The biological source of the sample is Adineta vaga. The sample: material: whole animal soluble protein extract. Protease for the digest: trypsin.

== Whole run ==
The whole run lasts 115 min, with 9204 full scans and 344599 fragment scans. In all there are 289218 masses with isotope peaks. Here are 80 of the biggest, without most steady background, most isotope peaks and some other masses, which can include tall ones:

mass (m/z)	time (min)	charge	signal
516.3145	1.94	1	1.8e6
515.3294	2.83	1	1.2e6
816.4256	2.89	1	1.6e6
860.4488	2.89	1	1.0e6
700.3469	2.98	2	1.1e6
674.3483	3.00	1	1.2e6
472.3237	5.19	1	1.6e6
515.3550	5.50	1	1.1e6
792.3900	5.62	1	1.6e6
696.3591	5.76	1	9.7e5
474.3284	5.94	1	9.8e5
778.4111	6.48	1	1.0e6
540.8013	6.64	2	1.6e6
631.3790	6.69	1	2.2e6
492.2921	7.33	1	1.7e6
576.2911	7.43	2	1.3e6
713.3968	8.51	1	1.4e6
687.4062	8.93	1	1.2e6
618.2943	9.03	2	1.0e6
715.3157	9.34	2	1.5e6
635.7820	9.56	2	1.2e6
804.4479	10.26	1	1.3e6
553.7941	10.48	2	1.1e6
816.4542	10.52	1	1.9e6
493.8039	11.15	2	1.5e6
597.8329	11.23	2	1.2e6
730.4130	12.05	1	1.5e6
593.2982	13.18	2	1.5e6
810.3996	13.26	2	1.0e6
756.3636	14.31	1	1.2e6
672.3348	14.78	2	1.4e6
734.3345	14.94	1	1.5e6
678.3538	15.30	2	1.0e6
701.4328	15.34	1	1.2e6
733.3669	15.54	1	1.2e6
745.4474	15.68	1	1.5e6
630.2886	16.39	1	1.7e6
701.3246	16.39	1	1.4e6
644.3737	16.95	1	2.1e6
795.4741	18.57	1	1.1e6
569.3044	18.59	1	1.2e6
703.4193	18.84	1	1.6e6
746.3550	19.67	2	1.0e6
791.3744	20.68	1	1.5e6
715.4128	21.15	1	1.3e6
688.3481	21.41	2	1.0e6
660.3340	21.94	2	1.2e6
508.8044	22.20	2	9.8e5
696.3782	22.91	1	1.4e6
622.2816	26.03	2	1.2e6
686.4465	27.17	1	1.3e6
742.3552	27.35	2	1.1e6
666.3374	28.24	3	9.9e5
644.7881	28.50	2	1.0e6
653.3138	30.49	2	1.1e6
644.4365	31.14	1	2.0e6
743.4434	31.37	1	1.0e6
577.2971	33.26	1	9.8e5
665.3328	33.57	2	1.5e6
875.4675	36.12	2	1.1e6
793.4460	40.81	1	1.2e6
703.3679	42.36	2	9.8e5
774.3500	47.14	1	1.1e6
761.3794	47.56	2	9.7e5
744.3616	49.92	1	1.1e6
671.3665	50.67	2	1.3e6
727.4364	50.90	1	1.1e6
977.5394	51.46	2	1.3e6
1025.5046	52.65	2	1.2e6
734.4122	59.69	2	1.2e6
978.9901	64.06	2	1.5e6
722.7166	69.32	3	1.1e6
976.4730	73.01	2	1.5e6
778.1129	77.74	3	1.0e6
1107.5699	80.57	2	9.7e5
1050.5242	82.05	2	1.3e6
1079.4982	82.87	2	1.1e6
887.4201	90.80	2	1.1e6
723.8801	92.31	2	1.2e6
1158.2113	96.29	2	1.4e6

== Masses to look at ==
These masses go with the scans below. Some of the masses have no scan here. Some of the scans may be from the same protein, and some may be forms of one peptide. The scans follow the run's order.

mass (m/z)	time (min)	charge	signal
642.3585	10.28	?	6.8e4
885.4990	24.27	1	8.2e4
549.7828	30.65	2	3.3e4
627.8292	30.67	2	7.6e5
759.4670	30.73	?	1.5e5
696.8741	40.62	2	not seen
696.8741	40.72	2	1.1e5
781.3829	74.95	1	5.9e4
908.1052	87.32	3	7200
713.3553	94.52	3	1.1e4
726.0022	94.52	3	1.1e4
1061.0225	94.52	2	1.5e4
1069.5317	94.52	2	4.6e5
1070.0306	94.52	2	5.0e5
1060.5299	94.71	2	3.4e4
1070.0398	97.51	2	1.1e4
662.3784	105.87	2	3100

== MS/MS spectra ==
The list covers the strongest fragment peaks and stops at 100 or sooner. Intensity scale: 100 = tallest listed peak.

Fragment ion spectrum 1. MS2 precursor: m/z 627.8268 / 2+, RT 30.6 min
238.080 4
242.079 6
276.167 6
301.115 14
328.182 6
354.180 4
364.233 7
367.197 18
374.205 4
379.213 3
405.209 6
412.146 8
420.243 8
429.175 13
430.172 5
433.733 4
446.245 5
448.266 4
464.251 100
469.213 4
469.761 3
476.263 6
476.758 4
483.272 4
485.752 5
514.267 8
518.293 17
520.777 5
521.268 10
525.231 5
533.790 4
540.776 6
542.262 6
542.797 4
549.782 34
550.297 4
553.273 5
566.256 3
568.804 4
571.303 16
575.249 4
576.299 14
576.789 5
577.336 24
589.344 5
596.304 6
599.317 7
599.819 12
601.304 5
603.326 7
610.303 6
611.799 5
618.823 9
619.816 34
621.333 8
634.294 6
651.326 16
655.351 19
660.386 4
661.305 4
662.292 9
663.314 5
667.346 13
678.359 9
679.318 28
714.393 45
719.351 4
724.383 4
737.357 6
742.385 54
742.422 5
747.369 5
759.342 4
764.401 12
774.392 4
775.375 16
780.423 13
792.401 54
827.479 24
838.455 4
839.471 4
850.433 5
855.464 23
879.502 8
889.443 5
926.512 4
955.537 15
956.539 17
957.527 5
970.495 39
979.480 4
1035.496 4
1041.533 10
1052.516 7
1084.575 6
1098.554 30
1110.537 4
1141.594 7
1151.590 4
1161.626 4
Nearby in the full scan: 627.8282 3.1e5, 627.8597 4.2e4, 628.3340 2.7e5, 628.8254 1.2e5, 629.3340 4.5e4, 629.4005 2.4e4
Peaks accounted for:
* 276.167 = y2
* 405.209 = y3
* 485.752 = y8^2+
* 518.293 = y4
* 521.268 = y9^2+
* 540.776 = b11^2+
* 549.782 = y10^2+
* 599.317 = y11^2+
* 618.823 = parent-H2O^2+
* 655.351 = y5
* 719.351 = b8-H2O
* 724.383 = y6-H2O
* 737.357 = b8
* 742.385 = y6
* 850.433 = b9
* 855.464 = y7
* 970.495 = y8
* 979.480 = b10
* 1041.533 = y9
* 1098.554 = y10
Possible identities: {"GVGADLSHIETR": 0.99}
From: Malate dehydrogenase (JYZ213_LOCUS32073, A0A819BM66, Adineta steineri)

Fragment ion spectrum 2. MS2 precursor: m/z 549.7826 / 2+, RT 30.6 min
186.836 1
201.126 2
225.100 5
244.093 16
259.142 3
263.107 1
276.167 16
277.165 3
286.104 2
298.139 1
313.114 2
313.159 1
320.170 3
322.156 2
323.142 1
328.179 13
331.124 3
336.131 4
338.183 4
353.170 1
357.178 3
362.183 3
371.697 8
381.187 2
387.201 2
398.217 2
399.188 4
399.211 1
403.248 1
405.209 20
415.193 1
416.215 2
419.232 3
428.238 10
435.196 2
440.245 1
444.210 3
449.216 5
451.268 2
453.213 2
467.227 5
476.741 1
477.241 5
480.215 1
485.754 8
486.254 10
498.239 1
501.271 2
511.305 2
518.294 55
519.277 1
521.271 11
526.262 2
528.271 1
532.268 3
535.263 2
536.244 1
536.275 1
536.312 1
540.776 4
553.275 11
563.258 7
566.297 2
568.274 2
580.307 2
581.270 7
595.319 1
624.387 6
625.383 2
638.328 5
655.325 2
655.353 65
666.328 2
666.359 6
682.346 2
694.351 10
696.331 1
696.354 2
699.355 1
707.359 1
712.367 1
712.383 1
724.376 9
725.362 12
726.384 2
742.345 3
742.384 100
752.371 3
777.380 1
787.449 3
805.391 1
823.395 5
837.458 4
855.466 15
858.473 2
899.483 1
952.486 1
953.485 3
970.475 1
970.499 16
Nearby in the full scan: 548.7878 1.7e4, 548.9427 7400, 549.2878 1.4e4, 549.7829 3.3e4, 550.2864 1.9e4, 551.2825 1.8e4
Relative to scan 1, the neutral mass is about 156.09 Da lighter. The two peak together, so the shorter may have broken off the longer in the ion source. The peaks in common include scan 1's y3, y4, y5, y6, y7, y8, y8^2+ and y9^2+. Moved by the same mass: that scan's b8 to 581.270 (b6 here), b9 to 694.351 (b7 here), b10 to 823.395 (b8 here).
Peaks accounted for:
* 225.100 = int. SH
* 244.093 = b3
* 259.142 = y2-NH3
* 276.167 = y2
* 320.170 = int. LSH-H2O
* 328.179 = y5^2+
* 338.183 = int. LSH
* 357.178 = b4
* 371.697 = y6^2+
* 387.201 = y3-H2O
* 405.209 = y3
* 416.215 = a5
* 419.232 = y7-H2O^2+
* 428.238 = y7^2+
* 444.210 = b5
* 451.268 = int. LSHI
* 453.213 = int. DLSH
* 467.227 = int. SHIE
* 476.741 = y8-H2O^2+
* 477.241 = y8-NH3^2+
* 485.754 = y8^2+
* 501.271 = y4-NH3
* 518.294 = y4
* 521.271 = y9^2+
* 540.776 = parent-H2O^2+
* 553.275 = a6
* 563.258 = b6-H2O
* 581.270 = b6
* 638.328 = y5-NH3
* 655.353 = y5
* 666.359 = a7
* 694.351 = b7
* 724.376 = y6-H2O
* 725.362 = y6-NH3
* 742.384 = y6
* 805.391 = b8-H2O
* 823.395 = b8
* 837.458 = y7-H2O
* 855.466 = y7
* 952.486 = y8-H2O
* 970.499 = y8
Possible identities: {"GADLSHIETR": 0.99}
From: Malate dehydrogenase (JYZ213_LOCUS32073, A0A819BM66, Adineta steineri)

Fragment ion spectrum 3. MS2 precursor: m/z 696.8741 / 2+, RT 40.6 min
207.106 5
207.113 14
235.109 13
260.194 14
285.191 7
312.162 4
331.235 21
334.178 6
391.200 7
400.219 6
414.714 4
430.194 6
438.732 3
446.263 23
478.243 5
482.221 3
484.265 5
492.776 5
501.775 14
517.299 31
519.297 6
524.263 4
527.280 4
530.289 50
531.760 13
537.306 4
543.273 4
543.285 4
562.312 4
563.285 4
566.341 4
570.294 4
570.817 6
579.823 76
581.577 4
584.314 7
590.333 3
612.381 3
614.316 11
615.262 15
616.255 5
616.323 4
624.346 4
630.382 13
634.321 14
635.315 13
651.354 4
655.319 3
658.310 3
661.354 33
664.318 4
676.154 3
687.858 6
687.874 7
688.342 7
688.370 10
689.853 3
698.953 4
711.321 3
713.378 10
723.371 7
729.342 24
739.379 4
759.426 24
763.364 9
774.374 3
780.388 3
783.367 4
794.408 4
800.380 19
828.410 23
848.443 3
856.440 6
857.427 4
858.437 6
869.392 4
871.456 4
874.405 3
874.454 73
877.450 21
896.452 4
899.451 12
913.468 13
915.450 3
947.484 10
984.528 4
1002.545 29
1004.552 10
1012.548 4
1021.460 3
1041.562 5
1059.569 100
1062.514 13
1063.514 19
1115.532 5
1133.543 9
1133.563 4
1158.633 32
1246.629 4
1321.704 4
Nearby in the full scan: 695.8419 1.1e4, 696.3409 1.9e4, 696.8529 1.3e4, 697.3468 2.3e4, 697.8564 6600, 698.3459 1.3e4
Peaks accounted for:
* 207.113 = a2
* 235.109 = b2
* 260.194 = y2
* 285.191 = int. VGK
* 331.235 = y3
* 334.178 = b3
* 391.200 = b4
* 400.219 = int. VGKD
* 430.194 = int. GKDE
* 438.732 = b8^2+
* 446.263 = y4
* 492.776 = y9-H2O^2+
* 501.775 = y9^2+
* 517.299 = y5
* 519.297 = b5
* 530.289 = y10^2+
* 531.760 = b10^2+
* 570.817 = y11-H2O^2+
* 579.823 = y11^2+
* 630.382 = y6
* 634.321 = b6
* 661.354 = y12^2+
* 687.874 = parent-H2O^2+
* 688.370 = parent-H2O^2+ M+1
* 759.426 = y7
* 763.364 = b7
* 856.440 = y8-H2O
* 857.427 = y8-NH3
* 858.437 = b8-H2O
* 874.454 = y8
* 947.484 = b9
* 1002.545 = y9
* 1041.562 = y10-H2O
* 1059.569 = y10
* 1062.514 = b10
* 1115.532 = b11-H2O
* 1133.543 = b11
* 1158.633 = y11
* 1246.629 = b12
* 1321.704 = y12
Possible identities: {"AYVGKDELADALK": 0.99}
From: Malate dehydrogenase (JYZ213_LOCUS32073, A0A819BM66, Adineta steineri)

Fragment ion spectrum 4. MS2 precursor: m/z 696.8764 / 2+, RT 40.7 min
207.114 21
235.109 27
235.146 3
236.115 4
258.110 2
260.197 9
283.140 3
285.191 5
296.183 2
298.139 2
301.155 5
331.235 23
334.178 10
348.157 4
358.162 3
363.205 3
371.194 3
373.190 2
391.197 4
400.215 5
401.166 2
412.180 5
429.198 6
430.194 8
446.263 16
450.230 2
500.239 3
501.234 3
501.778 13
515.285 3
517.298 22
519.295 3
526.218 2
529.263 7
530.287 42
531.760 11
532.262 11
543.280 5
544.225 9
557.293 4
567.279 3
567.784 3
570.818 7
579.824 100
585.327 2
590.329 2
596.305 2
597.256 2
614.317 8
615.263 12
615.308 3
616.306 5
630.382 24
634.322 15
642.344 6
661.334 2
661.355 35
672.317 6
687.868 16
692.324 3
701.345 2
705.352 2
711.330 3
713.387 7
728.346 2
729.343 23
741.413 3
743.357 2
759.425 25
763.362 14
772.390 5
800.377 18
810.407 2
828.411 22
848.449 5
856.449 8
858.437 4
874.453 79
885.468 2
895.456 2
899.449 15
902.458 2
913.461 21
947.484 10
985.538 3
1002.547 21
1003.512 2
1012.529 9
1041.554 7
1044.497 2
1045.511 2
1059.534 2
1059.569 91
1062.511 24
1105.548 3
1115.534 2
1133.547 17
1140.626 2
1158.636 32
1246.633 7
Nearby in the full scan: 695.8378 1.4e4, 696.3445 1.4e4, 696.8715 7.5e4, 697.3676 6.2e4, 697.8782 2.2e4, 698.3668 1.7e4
The same precursor as scan 3 and at about the same time. Recurring here: that scan's y8, y9, y9^2+, y10, y10^2+, y11, y11^2+ and y12^2+.
Peaks accounted for:
* 207.114 = a2
* 235.109 = b2
* 258.110 = int. ADA
* 260.197 = y2
* 285.191 = int. VGK
* 331.235 = y3
* 334.178 = b3
* 358.162 = int. DEL
* 363.205 = a4
* 371.194 = int. LADA
* 373.190 = b4-H2O
* 391.197 = b4
* 429.198 = int. DELA
* 430.194 = int. GKDE
* 446.263 = y4
* 501.778 = y9^2+
* 517.298 = y5
* 519.295 = b5
* 530.287 = y10^2+
* 531.760 = b10^2+
* 532.262 = b10^2+ M+1
* 567.279 = b11^2+
* 567.784 = b11^2+ M+1
* 570.818 = y11-H2O^2+
* 579.824 = y11^2+
* 615.308 = b12-NH3^2+
* 616.306 = b6-H2O
* 630.382 = y6
* 634.322 = b6
* 661.355 = y12^2+
* 687.868 = parent-H2O^2+
* 741.413 = y7-H2O
* 759.425 = y7
* 763.362 = b7
* 856.449 = y8-H2O
* 858.437 = b8-H2O
* 874.453 = y8
* 947.484 = b9
* 1002.547 = y9
* 1041.554 = y10-H2O
* 1044.497 = b10-H2O
* 1059.569 = y10
* 1062.511 = b10
* 1105.548 = a11
* 1115.534 = b11-H2O
* 1133.547 = b11
* 1140.626 = y11-H2O
* 1158.636 = y11
* 1246.633 = b12
Possible identities: {"AYVGKDELADALK": 0.99}
From: Malate dehydrogenase (JYZ213_LOCUS32073, A0A819BM66, Adineta steineri)

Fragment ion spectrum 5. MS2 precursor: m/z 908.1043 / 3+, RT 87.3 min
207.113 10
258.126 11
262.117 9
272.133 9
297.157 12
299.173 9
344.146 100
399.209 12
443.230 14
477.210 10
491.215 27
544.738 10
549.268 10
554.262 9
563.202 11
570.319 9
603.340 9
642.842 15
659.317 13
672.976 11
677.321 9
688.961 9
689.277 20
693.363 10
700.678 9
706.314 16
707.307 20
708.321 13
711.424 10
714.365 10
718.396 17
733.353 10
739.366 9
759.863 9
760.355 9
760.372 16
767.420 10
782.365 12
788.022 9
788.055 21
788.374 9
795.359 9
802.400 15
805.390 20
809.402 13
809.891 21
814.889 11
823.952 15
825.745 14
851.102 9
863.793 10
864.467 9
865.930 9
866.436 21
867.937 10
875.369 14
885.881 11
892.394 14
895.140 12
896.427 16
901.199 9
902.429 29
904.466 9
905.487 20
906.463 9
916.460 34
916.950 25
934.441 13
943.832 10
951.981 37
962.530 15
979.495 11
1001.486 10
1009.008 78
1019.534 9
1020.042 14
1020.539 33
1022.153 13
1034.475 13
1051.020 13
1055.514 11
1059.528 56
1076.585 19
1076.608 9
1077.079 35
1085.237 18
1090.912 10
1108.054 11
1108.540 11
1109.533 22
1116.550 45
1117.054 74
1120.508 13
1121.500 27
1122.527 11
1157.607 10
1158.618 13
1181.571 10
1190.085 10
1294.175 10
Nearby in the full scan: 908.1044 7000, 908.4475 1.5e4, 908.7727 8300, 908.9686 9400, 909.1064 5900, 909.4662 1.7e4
Peaks accounted for:
* 344.146 = b3
* 477.210 = int. FNTN
* 491.215 = b4
* 689.277 = b6-NH3
* 706.314 = b6
* 759.863 = y13^2+
* 802.400 = y6
* 809.402 = y14^2+
* 865.930 = y15^2+
* 902.429 = parent-NH3^3+
* 916.460 = y16^2+
* 951.981 = y17^2+
* 1009.008 = y18^2+
* 1051.020 = y19-NH3^2+
* 1059.528 = y19^2+
* 1116.550 = y20^2+
* 1117.054 = y20^2+ M+1
* 1120.508 = y9
* 1181.571 = y21-NH3^2+
* 1190.085 = y21^2+
Possible identities: {"DDLFNTNATIVADLVSAC(cam)AK(cam)NC(cam)PR": 0.35}
From: Malate dehydrogenase (JYZ213_LOCUS32073, A0A819BM66, Adineta steineri), if the peptide is right

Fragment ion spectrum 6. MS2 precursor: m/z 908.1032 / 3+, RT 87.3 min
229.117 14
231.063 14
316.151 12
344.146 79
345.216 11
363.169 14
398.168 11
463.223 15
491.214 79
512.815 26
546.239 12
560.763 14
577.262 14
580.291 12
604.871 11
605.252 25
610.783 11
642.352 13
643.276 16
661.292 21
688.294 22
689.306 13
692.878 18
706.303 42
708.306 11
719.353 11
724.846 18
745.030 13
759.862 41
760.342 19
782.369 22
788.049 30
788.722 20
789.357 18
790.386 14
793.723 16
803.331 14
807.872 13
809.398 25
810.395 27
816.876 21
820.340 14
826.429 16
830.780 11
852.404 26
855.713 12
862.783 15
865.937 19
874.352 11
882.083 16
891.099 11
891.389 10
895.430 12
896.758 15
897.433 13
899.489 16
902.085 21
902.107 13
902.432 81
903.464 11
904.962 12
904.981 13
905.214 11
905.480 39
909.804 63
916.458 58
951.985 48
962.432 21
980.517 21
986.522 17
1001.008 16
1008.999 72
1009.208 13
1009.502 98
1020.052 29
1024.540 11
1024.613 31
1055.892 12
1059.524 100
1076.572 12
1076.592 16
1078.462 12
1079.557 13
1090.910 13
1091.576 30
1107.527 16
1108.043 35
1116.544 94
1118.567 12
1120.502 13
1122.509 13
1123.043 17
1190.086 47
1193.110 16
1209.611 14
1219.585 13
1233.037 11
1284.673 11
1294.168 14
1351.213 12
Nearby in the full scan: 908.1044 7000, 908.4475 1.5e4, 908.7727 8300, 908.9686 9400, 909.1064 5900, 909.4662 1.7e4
Peaks accounted for:
* 229.117 = int. DL
* 231.063 = b2
* 316.151 = a3
* 344.146 = b3
* 363.169 = int. FNT
* 463.223 = a4
* 491.214 = b4
* 546.239 = y4
* 560.763 = y9^2+
* 577.262 = a5
* 605.252 = b5
* 688.294 = b6-H2O
* 706.303 = b6
* 759.862 = y13^2+
* 793.723 = y21^3+
* 803.331 = b7-NH3
* 809.398 = y14^2+
* 820.340 = b7
* 865.937 = y15^2+
* 874.352 = b8-NH3
* 891.389 = b8
* 902.107 = parent-H2O^3+
* 902.432 = parent-NH3^3+
* 916.458 = y16^2+
* 951.985 = y17^2+
* 962.432 = y7
* 1008.999 = y18^2+
* 1009.502 = y18^2+ M+1
* 1059.524 = y19^2+
* 1107.527 = y20-H2O^2+
* 1108.043 = y20-NH3^2+
* 1116.544 = y20^2+
* 1120.502 = y9
* 1190.086 = y21^2+
* 1219.585 = y10
Possible identities: {"DDLFNTNATIVADLVSAC(cam)AK(cam)NC(cam)PR": 0.70}
From: Malate dehydrogenase (JYZ213_LOCUS32073, A0A819BM66, Adineta steineri), if the peptide is right

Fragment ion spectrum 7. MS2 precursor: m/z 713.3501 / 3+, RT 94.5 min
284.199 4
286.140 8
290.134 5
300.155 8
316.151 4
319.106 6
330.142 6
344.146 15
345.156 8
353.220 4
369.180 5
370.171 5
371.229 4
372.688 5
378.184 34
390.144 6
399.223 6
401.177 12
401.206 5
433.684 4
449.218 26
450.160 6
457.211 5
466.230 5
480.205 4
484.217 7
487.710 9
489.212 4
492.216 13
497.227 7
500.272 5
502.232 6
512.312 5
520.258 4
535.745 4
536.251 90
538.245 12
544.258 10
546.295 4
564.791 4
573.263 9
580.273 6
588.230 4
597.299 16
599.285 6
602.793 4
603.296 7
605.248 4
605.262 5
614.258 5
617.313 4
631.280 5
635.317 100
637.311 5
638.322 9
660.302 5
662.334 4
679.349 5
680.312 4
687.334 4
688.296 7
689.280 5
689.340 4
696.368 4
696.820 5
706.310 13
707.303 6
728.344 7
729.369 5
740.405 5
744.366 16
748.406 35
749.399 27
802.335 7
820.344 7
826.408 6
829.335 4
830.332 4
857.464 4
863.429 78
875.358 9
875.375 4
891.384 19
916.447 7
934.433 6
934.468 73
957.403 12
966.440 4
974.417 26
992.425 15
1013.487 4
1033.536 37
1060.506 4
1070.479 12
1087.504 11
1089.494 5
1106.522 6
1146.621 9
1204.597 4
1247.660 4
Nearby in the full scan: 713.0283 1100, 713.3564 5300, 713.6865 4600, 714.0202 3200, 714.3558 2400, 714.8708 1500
Peaks accounted for:
* 284.199 = int. IVA
* 286.140 = int. VAD
* 300.155 = int. ADL
* 316.151 = a3
* 319.106 = int. SAC(cam)
* 330.142 = int. NTN
* 344.146 = b3
* 371.229 = int. LVSA
* 378.184 = y3
* 390.144 = int. SAC(cam)A
* 399.223 = int. IVAD
* 401.177 = int. NTNA
* 449.218 = y4
* 536.251 = y5
* 588.230 = b5-NH3
* 605.262 = b5
* 617.313 = y6-H2O
* 635.317 = y6
* 688.296 = b6-H2O
* 689.280 = b6-NH3
* 706.310 = b6
* 748.406 = y7
* 802.335 = b7-H2O
* 820.344 = b7
* 863.429 = y8
* 891.384 = b8
* 916.447 = y9-H2O
* 934.468 = y9
* 974.417 = b9-H2O
* 992.425 = b9
* 1033.536 = y10
* 1087.504 = b10-H2O
* 1146.621 = y11
* 1204.597 = b11
* 1247.660 = y12
Possible identities: {"DDLFNTNATIVADLVSAC(cam)AK": 0.99}
From: Malate dehydrogenase (JYZ213_LOCUS32073, A0A819BM66, Adineta steineri)

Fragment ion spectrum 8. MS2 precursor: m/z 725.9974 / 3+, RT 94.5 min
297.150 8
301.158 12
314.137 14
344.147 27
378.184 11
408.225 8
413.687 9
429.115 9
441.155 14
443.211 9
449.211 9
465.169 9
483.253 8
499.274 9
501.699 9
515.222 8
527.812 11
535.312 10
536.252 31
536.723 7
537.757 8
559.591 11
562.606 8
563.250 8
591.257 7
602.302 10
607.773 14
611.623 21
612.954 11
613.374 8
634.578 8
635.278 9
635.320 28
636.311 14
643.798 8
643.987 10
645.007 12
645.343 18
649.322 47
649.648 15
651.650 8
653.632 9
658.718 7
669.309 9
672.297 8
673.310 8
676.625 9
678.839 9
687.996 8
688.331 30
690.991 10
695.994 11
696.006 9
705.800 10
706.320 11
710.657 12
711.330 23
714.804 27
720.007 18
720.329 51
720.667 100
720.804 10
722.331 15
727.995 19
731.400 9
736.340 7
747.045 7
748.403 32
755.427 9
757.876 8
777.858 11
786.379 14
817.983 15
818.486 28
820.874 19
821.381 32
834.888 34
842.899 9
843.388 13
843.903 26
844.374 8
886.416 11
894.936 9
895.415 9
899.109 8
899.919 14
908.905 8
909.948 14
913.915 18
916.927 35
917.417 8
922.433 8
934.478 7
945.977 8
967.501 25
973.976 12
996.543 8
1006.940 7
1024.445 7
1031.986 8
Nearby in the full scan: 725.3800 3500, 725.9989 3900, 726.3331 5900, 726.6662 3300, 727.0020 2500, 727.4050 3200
Peaks accounted for:
* 344.147 = b3
* 378.184 = y3
* 449.211 = y4
* 536.252 = y5
* 611.623 = y17^3+
* 635.320 = y6
* 649.322 = y18^3+
* 678.839 = y13^2+
* 720.007 = parent-H2O^3+
* 720.329 = parent-NH3^3+
* 720.667 = parent-NH3^3+ M+1
* 748.403 = y7
* 777.858 = y15-NH3^2+
* 786.379 = y15^2+
* 834.888 = y16-NH3^2+
* 843.388 = y16^2+
* 916.927 = y17^2+
Possible identities: {"DDLFNTNATIVADLVSAC(cam)AK, carrying a calcium ion in place of two protons (+37.947 Da) at an undetermined site": 0.40}
From: Malate dehydrogenase (JYZ213_LOCUS32073, A0A819BM66, Adineta steineri), if the peptide is right

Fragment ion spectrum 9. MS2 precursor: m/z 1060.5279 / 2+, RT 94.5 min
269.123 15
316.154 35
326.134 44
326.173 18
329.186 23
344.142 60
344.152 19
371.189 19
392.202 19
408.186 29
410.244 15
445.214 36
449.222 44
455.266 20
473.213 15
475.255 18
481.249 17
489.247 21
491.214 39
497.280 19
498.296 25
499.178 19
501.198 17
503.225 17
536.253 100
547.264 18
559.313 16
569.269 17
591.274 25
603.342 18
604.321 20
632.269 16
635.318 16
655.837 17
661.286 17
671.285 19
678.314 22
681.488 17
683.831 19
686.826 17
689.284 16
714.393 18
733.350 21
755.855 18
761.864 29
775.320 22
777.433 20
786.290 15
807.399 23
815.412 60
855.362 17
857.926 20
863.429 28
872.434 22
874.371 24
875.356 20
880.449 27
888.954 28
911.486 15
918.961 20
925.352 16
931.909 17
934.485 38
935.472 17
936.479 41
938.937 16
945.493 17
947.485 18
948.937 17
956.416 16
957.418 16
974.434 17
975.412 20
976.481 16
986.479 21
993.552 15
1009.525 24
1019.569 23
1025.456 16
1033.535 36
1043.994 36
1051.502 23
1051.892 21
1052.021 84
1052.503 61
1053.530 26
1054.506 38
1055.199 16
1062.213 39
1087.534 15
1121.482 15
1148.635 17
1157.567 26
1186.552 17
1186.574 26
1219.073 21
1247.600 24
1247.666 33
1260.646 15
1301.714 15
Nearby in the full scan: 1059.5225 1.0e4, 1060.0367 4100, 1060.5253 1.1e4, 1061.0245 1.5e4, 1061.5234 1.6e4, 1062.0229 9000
Compared with scan 7, this peptide measures about 17.99 Da lighter. The peaks in common include that scan's b3, y4, y5, y6, y8, y10 and y12.
Peaks accounted for:
* 269.123 = int. T(-h2o)NA
* 316.154 = a3
* 326.134 = b3-H2O
* 344.142 = b3
* 449.222 = y4
* 491.214 = b4
* 536.253 = y5
* 635.318 = y6
* 815.412 = y16^2+
* 855.362 = b8-H2O
* 863.429 = y8
* 880.449 = y17-NH3^2+
* 888.954 = y17^2+
* 936.479 = y18-H2O^2+
* 945.493 = y18^2+
* 956.416 = b9-H2O
* 957.418 = b9-H2O M+1
* 1033.535 = y10
* 1186.574 = b11
* 1247.666 = y12
Possible identities: {"DDLFNT(-h2o)NATIVADLVSAC(cam)AK": 0.75}
From: Malate dehydrogenase (JYZ213_LOCUS32073, A0A819BM66, Adineta steineri), if the peptide is right

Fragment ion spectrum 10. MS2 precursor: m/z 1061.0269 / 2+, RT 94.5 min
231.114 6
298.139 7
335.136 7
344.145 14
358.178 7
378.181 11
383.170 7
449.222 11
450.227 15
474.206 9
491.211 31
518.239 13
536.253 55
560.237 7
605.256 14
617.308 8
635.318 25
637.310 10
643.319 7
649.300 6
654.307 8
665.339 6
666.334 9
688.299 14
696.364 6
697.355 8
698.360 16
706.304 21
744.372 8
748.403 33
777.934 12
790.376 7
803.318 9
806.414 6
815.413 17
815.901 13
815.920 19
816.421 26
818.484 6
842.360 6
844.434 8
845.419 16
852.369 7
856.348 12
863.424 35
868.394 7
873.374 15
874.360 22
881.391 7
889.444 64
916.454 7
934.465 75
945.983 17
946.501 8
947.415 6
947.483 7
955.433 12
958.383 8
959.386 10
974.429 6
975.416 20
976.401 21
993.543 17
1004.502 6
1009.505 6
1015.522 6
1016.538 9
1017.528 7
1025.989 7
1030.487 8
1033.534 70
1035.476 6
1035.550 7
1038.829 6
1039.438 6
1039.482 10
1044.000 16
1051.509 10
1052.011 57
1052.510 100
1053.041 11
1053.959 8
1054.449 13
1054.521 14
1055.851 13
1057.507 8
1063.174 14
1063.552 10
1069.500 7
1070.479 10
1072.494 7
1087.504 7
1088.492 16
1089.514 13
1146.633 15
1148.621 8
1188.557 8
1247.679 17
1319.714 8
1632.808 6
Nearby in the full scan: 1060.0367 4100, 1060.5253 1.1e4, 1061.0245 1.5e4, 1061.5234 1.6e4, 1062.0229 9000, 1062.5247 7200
Peaks accounted for:
* 344.145 = b3
* 378.181 = y3
* 449.222 = y4
* 491.211 = b4
* 518.239 = y5-H2O
* 536.253 = y5
* 605.256 = b5
* 617.308 = y6-H2O
* 635.318 = y6
* 688.299 = b6-H2O
* 706.304 = b6
* 748.403 = y7
* 803.318 = b7
* 815.901 = y16^2+
* 845.419 = y8-H2O
* 856.348 = b8-H2O
* 863.424 = y8
* 874.360 = b8
* 889.444 = y17^2+
* 916.454 = y9-H2O
* 934.465 = y9
* 945.983 = y18^2+
* 947.415 = a9
* 958.383 = b9-NH3
* 975.416 = b9
* 1015.522 = y10-H2O
* 1033.534 = y10
* 1052.011 = parent-H2O^2+
* 1052.510 = parent-NH3^2+
* 1070.479 = b10-H2O
* 1088.492 = b10
* 1146.633 = y11
* 1247.679 = y12
Possible identities: {"DDLFNTN(-nh3)ATIVADLVSAC(cam)AK": 0.40}
From: Malate dehydrogenase (JYZ213_LOCUS32073, A0A819BM66, Adineta steineri), if the peptide is right

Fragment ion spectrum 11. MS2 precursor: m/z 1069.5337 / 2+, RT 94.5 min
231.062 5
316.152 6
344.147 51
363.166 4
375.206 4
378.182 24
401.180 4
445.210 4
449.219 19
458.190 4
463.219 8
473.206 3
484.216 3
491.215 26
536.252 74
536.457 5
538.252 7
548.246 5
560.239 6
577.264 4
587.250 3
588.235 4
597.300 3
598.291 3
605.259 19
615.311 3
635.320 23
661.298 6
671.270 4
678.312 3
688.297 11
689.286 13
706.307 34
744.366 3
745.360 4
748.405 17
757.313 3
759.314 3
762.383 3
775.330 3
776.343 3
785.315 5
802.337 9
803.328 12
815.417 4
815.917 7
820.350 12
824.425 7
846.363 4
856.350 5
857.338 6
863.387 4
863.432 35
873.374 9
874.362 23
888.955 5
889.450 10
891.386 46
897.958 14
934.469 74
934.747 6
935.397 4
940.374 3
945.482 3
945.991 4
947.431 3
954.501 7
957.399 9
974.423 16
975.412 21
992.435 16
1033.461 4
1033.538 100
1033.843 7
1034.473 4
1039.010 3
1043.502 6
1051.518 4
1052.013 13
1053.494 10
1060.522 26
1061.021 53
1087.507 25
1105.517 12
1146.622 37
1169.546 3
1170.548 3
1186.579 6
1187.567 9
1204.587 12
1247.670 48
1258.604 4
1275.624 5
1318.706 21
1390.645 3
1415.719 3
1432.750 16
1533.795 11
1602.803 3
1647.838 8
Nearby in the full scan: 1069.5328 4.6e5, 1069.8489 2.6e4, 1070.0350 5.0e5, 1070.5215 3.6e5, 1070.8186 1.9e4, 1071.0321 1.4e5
Same neutral mass as scan 7, at another charge and at about the same time. Recurring here: that scan's y5, y6, y7, y8, y9, y10, y11 and y12.
Peaks accounted for:
* 231.062 = b2
* 316.152 = a3
* 344.147 = b3
* 363.166 = int. FNT
* 375.206 = int. LFN
* 378.182 = y3
* 401.180 = int. NTNA
* 449.219 = y4
* 463.219 = a4
* 473.206 = b4-H2O
* 491.215 = b4
* 536.252 = y5
* 577.264 = a5
* 587.250 = b5-H2O
* 588.235 = b5-NH3
* 605.259 = b5
* 635.320 = y6
* 678.312 = a6
* 688.297 = b6-H2O
* 689.286 = b6-NH3
* 706.307 = b6
* 748.405 = y7
* 802.337 = b7-H2O
* 803.328 = b7-NH3
* 815.417 = y16-H2O^2+
* 815.917 = y16-NH3^2+
* 820.350 = b7
* 824.425 = y16^2+
* 863.387 = a8
* 863.432 = y8
* 873.374 = b8-H2O
* 874.362 = b8-NH3
* 888.955 = y17-H2O^2+
* 889.450 = y17-NH3^2+
* 891.386 = b8
* 897.958 = y17^2+
* 934.469 = y9
* 945.991 = y18-NH3^2+
* 954.501 = y18^2+
* 974.423 = b9-H2O
* 975.412 = b9-NH3
* 992.435 = b9
* 1033.538 = y10
* 1060.522 = parent-H2O^2+
* 1061.021 = parent-NH3^2+
* 1087.507 = b10-H2O
* 1105.517 = b10
* 1146.622 = y11
* 1186.579 = b11-H2O
* 1187.567 = b11-NH3
* 1204.587 = b11
* 1247.670 = y12
* 1258.604 = b12-NH3
* 1275.624 = b12
* 1318.706 = y13
* 1390.645 = b13
* 1415.719 = y14-NH3
* 1432.750 = y14
* 1533.795 = y15
* 1602.803 = b15
* 1647.838 = y16
Possible identities: {"DDLFNTNATIVADLVSAC(cam)AK": 0.99}
From: Malate dehydrogenase (JYZ213_LOCUS32073, A0A819BM66, Adineta steineri)

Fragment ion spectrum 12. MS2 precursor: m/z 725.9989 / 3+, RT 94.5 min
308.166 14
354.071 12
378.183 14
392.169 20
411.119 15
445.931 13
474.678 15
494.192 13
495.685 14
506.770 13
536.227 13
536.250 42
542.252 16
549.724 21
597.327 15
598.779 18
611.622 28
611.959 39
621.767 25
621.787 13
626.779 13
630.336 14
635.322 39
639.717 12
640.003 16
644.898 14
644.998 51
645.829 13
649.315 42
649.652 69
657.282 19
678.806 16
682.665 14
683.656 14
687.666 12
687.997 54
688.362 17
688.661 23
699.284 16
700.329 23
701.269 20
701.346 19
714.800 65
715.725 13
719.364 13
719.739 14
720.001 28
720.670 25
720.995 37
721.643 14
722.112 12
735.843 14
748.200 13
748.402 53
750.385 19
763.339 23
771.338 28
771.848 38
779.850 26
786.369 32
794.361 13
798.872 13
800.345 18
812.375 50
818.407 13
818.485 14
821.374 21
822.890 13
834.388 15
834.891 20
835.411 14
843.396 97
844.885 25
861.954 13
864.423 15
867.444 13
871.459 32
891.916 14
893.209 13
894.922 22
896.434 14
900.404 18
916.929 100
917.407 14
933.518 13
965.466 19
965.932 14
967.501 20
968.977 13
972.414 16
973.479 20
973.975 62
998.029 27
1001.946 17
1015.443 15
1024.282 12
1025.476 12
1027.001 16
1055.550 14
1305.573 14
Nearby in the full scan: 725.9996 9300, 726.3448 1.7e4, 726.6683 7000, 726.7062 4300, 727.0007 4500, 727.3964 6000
Compared with scan 11, the neutral mass is about 37.92 Da heavier. Shared peaks include that scan's y3, y5, y6 and y7. Shifted by that mass, divided by the ion's charge: scan 11's y16^2+ to 843.396, y17^2+ to 916.929, y18^2+ to 973.479.
Peaks accounted for:
* 378.183 = y3
* 536.250 = y5
* 611.622 = y17^3+
* 611.959 = y17^3+ M+1
* 635.322 = y6
* 649.315 = y18^3+
* 649.652 = y18^3+ M+1
* 720.001 = parent-H2O^3+
* 735.843 = y14^2+
* 748.402 = y7
* 786.369 = y15^2+
* 834.388 = y16-H2O^2+
* 834.891 = y16-NH3^2+
* 843.396 = y16^2+
* 916.929 = y17^2+
* 972.414 = y9
* 973.479 = y18^2+
Possible identities: {"DDLFNTNATIVADLVSAC(cam)AK and a calcium ion in place of two protons (+37.947 Da), position not fixed by the fragments": 0.90}
From: Malate dehydrogenase (JYZ213_LOCUS32073, A0A819BM66, Adineta steineri)

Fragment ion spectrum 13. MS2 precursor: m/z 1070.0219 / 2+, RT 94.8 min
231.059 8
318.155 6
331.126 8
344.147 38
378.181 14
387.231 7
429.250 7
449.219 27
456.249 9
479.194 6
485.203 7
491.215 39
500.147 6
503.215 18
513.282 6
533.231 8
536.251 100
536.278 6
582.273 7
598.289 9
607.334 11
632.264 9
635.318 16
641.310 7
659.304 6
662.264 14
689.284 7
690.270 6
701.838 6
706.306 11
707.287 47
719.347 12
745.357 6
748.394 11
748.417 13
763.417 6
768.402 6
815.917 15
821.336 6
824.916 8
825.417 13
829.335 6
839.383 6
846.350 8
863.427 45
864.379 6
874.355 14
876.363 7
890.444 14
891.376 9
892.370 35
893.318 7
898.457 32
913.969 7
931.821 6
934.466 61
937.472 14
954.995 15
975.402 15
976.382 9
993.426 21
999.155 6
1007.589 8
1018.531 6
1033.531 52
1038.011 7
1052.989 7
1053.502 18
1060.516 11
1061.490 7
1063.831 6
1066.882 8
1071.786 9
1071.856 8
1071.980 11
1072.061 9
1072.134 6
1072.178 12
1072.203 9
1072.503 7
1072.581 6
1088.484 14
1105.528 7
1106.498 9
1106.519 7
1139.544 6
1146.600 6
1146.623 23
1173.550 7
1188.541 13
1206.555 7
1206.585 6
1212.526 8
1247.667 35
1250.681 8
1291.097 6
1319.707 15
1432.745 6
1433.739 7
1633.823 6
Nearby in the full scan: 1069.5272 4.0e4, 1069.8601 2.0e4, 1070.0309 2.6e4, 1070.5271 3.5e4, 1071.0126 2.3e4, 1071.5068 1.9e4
Against scan 11, the neutral mass is about 0.98 Da heavier. Shared peaks include scan 11's y5, y6, y7, y8, y9, y10, y11 and y12. Moved by the same mass: scan 11's b7 to 821.336, b8 to 892.370, b9 to 993.426, b10 to 1106.498, y14 to 1433.739.
Peaks accounted for:
* 231.059 = b2
* 331.126 = int. NTN(deam)
* 344.147 = b3
* 378.181 = y3
* 449.219 = y4
* 491.215 = b4
* 536.251 = y5
* 635.318 = y6
* 689.284 = b6-NH3
* 706.306 = b6
* 748.394 = y7
* 815.917 = y16-H2O^2+
* 821.336 = b7
* 824.916 = y16^2+
* 825.417 = y16^2+ M+1
* 863.427 = y8
* 864.379 = a8
* 874.355 = b8-H2O
* 892.370 = b8
* 898.457 = y17^2+
* 934.466 = y9
* 954.995 = y18^2+
* 975.402 = b9-H2O
* 976.382 = b9-NH3
* 993.426 = b9
* 1033.531 = y10
* 1061.490 = parent-NH3^2+
* 1088.484 = b10-H2O
* 1106.498 = b10
* 1146.623 = y11
* 1188.541 = b11-NH3
* 1247.667 = y12
* 1433.739 = y14
Possible identities: {"DDLFNTN(deam)ATIVADLVSAC(cam)AK": 0.55, "DDLFN(deam)TNATIVADLVSAC(cam)AK": 0.40}
The site of the modification is ambiguous.
From: Malate dehydrogenase (JYZ213_LOCUS32073, A0A819BM66, Adineta steineri)

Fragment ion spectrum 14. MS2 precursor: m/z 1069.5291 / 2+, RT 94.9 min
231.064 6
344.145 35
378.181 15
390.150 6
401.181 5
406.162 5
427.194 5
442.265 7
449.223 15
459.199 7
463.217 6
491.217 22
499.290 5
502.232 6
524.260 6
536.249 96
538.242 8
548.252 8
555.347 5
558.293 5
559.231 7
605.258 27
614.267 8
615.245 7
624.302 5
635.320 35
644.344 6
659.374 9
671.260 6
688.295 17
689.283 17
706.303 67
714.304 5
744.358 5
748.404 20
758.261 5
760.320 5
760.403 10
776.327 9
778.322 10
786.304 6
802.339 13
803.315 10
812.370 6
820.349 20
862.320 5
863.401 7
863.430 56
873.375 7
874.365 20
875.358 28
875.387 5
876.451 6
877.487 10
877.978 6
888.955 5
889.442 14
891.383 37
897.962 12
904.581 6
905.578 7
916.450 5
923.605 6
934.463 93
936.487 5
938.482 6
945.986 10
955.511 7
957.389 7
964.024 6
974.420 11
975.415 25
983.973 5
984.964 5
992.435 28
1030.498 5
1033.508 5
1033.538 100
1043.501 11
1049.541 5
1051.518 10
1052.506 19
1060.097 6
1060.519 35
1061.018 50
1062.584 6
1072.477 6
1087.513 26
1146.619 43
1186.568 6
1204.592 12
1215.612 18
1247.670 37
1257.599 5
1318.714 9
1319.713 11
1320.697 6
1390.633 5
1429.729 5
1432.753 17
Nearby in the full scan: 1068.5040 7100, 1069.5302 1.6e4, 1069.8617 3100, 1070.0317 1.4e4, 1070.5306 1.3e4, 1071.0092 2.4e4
Same precursor as scan 11 and at about the same time. Shared peaks include scan 11's y8, y9, y10, y11, y12, y13, y14 and y17^2+.
Peaks accounted for:
* 231.064 = b2
* 344.145 = b3
* 378.181 = y3
* 401.181 = int. NTNA
* 449.223 = y4
* 463.217 = a4
* 491.217 = b4
* 536.249 = y5
* 605.258 = b5
* 635.320 = y6
* 688.295 = b6-H2O
* 689.283 = b6-NH3
* 706.303 = b6
* 748.404 = y7
* 802.339 = b7-H2O
* 803.315 = b7-NH3
* 820.349 = b7
* 863.430 = y8
* 873.375 = b8-H2O
* 874.365 = b8-NH3
* 888.955 = y17-H2O^2+
* 889.442 = y17-NH3^2+
* 891.383 = b8
* 897.962 = y17^2+
* 916.450 = y9-H2O
* 934.463 = y9
* 945.986 = y18-NH3^2+
* 974.420 = b9-H2O
* 975.415 = b9-NH3
* 992.435 = b9
* 1033.538 = y10
* 1060.519 = parent-H2O^2+
* 1061.018 = parent-NH3^2+
* 1087.513 = b10-H2O
* 1146.619 = y11
* 1186.568 = b11-H2O
* 1204.592 = b11
* 1247.670 = y12
* 1257.599 = b12-H2O
* 1318.714 = y13
* 1319.713 = y13 M+1
* 1390.633 = b13
* 1432.753 = y14
Possible identities: {"DDLFNTNATIVADLVSAC(cam)AK": 0.99}
From: Malate dehydrogenase (JYZ213_LOCUS32073, A0A819BM66, Adineta steineri)

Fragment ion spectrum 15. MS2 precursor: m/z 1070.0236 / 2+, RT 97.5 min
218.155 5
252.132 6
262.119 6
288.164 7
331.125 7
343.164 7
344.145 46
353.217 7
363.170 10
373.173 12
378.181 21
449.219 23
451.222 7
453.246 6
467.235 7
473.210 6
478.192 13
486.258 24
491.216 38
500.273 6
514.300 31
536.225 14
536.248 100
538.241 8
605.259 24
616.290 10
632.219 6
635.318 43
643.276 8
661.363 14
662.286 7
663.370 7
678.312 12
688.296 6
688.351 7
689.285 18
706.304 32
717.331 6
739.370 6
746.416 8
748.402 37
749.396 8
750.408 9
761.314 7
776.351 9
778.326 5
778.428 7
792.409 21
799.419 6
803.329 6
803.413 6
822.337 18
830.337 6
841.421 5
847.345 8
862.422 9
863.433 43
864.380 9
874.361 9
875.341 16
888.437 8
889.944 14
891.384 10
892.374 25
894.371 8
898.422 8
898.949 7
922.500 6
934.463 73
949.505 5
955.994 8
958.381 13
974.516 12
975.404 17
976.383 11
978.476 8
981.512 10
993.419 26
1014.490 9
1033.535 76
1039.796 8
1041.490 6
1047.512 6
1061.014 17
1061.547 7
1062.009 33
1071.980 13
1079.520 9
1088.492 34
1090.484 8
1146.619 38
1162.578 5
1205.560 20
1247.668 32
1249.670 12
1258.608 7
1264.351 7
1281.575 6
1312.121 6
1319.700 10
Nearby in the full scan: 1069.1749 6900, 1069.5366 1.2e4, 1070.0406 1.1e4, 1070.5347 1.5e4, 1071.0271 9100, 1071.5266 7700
Relative to scan 11, the neutral mass is about 0.98 Da heavier. Recurring here: scan 11's y5, y6, y7, y8, y9, y10, y11 and y12. Moved by the same mass: scan 11's b8 to 892.374, b9 to 993.419, b11 to 1205.560.
Peaks accounted for:
* 262.119 = int. FN
* 331.125 = int. NTN(deam)
* 344.145 = b3
* 378.181 = y3
* 449.219 = y4
* 473.210 = b4-H2O
* 478.192 = int. FNTN(deam)
* 491.216 = b4
* 536.248 = y5
* 605.259 = b5
* 635.318 = y6
* 678.312 = a6
* 688.296 = b6-H2O
* 689.285 = b6-NH3
* 706.304 = b6
* 748.402 = y7
* 803.329 = b7-H2O
* 863.433 = y8
* 874.361 = b8-H2O
* 875.341 = b8-NH3
* 889.944 = y17-NH3^2+
* 892.374 = b8
* 934.463 = y9
* 975.404 = b9-H2O
* 976.383 = b9-NH3
* 993.419 = b9
* 1033.535 = y10
* 1061.014 = parent-H2O^2+
* 1088.492 = b10-H2O
* 1146.619 = y11
* 1205.560 = b11
* 1247.668 = y12
* 1258.608 = b12-H2O
Possible identities: {"DDLFNTN(deam)ATIVADLVSAC(cam)AK": 0.80}
From: Malate dehydrogenase (JYZ213_LOCUS32073, A0A819BM66, Adineta steineri), if the peptide is right

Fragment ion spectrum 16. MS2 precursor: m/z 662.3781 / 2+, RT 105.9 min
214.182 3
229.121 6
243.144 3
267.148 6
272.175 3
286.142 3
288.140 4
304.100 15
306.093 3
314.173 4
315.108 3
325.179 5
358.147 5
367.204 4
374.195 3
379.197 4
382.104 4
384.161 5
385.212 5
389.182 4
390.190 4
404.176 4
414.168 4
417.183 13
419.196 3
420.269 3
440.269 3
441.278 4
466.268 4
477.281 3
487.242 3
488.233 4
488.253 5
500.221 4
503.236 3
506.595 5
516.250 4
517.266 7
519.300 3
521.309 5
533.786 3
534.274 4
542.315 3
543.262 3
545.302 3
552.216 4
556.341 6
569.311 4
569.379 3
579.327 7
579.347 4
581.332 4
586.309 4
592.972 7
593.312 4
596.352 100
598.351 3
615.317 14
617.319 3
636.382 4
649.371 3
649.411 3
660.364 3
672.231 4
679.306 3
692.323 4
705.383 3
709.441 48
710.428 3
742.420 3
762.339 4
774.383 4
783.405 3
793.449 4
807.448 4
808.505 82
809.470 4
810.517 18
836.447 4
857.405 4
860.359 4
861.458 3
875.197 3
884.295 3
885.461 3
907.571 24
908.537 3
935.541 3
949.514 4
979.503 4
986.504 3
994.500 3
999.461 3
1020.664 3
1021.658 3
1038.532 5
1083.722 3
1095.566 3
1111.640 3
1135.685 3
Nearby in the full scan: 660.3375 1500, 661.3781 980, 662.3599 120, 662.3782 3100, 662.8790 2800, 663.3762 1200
Peaks accounted for:
* 229.121 = int. DL
* 272.175 = y2
* 304.100 = b3
* 417.183 = b4
* 488.253 = a5
* 516.250 = b5
* 579.327 = y6-NH3
* 596.352 = y6
* 615.317 = b6
* 709.441 = y7
* 807.448 = b8-H2O
* 808.505 = y8
* 907.571 = y9
* 1020.664 = y10
* 1135.685 = y11
Possible identities: {"GMDLVVIPAGVPR": 0.99}
From: Malate dehydrogenase (JYZ213_LOCUS32073, A0A819BM66, Adineta steineri)

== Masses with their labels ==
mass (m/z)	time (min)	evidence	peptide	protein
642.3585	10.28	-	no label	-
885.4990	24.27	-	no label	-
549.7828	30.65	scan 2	GADLSHIETR	Malate dehydrogenase (A0A819BM66)
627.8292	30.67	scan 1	GVGADLSHIETR	Malate dehydrogenase (A0A819BM66)
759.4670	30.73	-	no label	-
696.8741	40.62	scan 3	AYVGKDELADALK	Malate dehydrogenase (A0A819BM66)
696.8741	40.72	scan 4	AYVGKDELADALK	Malate dehydrogenase (A0A819BM66)
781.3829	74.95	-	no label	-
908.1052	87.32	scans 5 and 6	DDLFNTNATIVADLVSAC(cam)AK(cam)NC(cam)PR (uncertain)	Malate dehydrogenase (A0A819BM66), if the peptide is right
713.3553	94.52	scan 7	DDLFNTNATIVADLVSAC(cam)AK	Malate dehydrogenase (A0A819BM66)
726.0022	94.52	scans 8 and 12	DDLFNTNATIVADLVSAC(cam)AK and a calcium ion in place of two protons (+37.947 Da), position not fixed by the fragments	Malate dehydrogenase (A0A819BM66)
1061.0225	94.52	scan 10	DDLFNTN(-nh3)ATIVADLVSAC(cam)AK (only a guess)	Malate dehydrogenase (A0A819BM66), if the peptide is right
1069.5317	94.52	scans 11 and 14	DDLFNTNATIVADLVSAC(cam)AK	Malate dehydrogenase (A0A819BM66)
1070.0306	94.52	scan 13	DDLFNTN(deam)ATIVADLVSAC(cam)AK (site uncertain)	Malate dehydrogenase (A0A819BM66)
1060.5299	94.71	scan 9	DDLFNT(-h2o)NATIVADLVSAC(cam)AK (uncertain)	Malate dehydrogenase (A0A819BM66), if the peptide is right
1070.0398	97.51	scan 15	DDLFNTN(deam)ATIVADLVSAC(cam)AK (uncertain)	Malate dehydrogenase (A0A819BM66), if the peptide is right
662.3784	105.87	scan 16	GMDLVVIPAGVPR	Malate dehydrogenase (A0A819BM66)

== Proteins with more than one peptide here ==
- Scans 1, 2, 3, 4, 7, 11, 12, 13, 14 and 16: 5 peptides of Malate dehydrogenase (JYZ213_LOCUS32073, A0A819BM66, Adineta steineri). These scans cover residues 71-82, 87-112 and 119-138 of its 350 residues. Scans 5, 6, 8, 9, 10 and 15 may belong here too.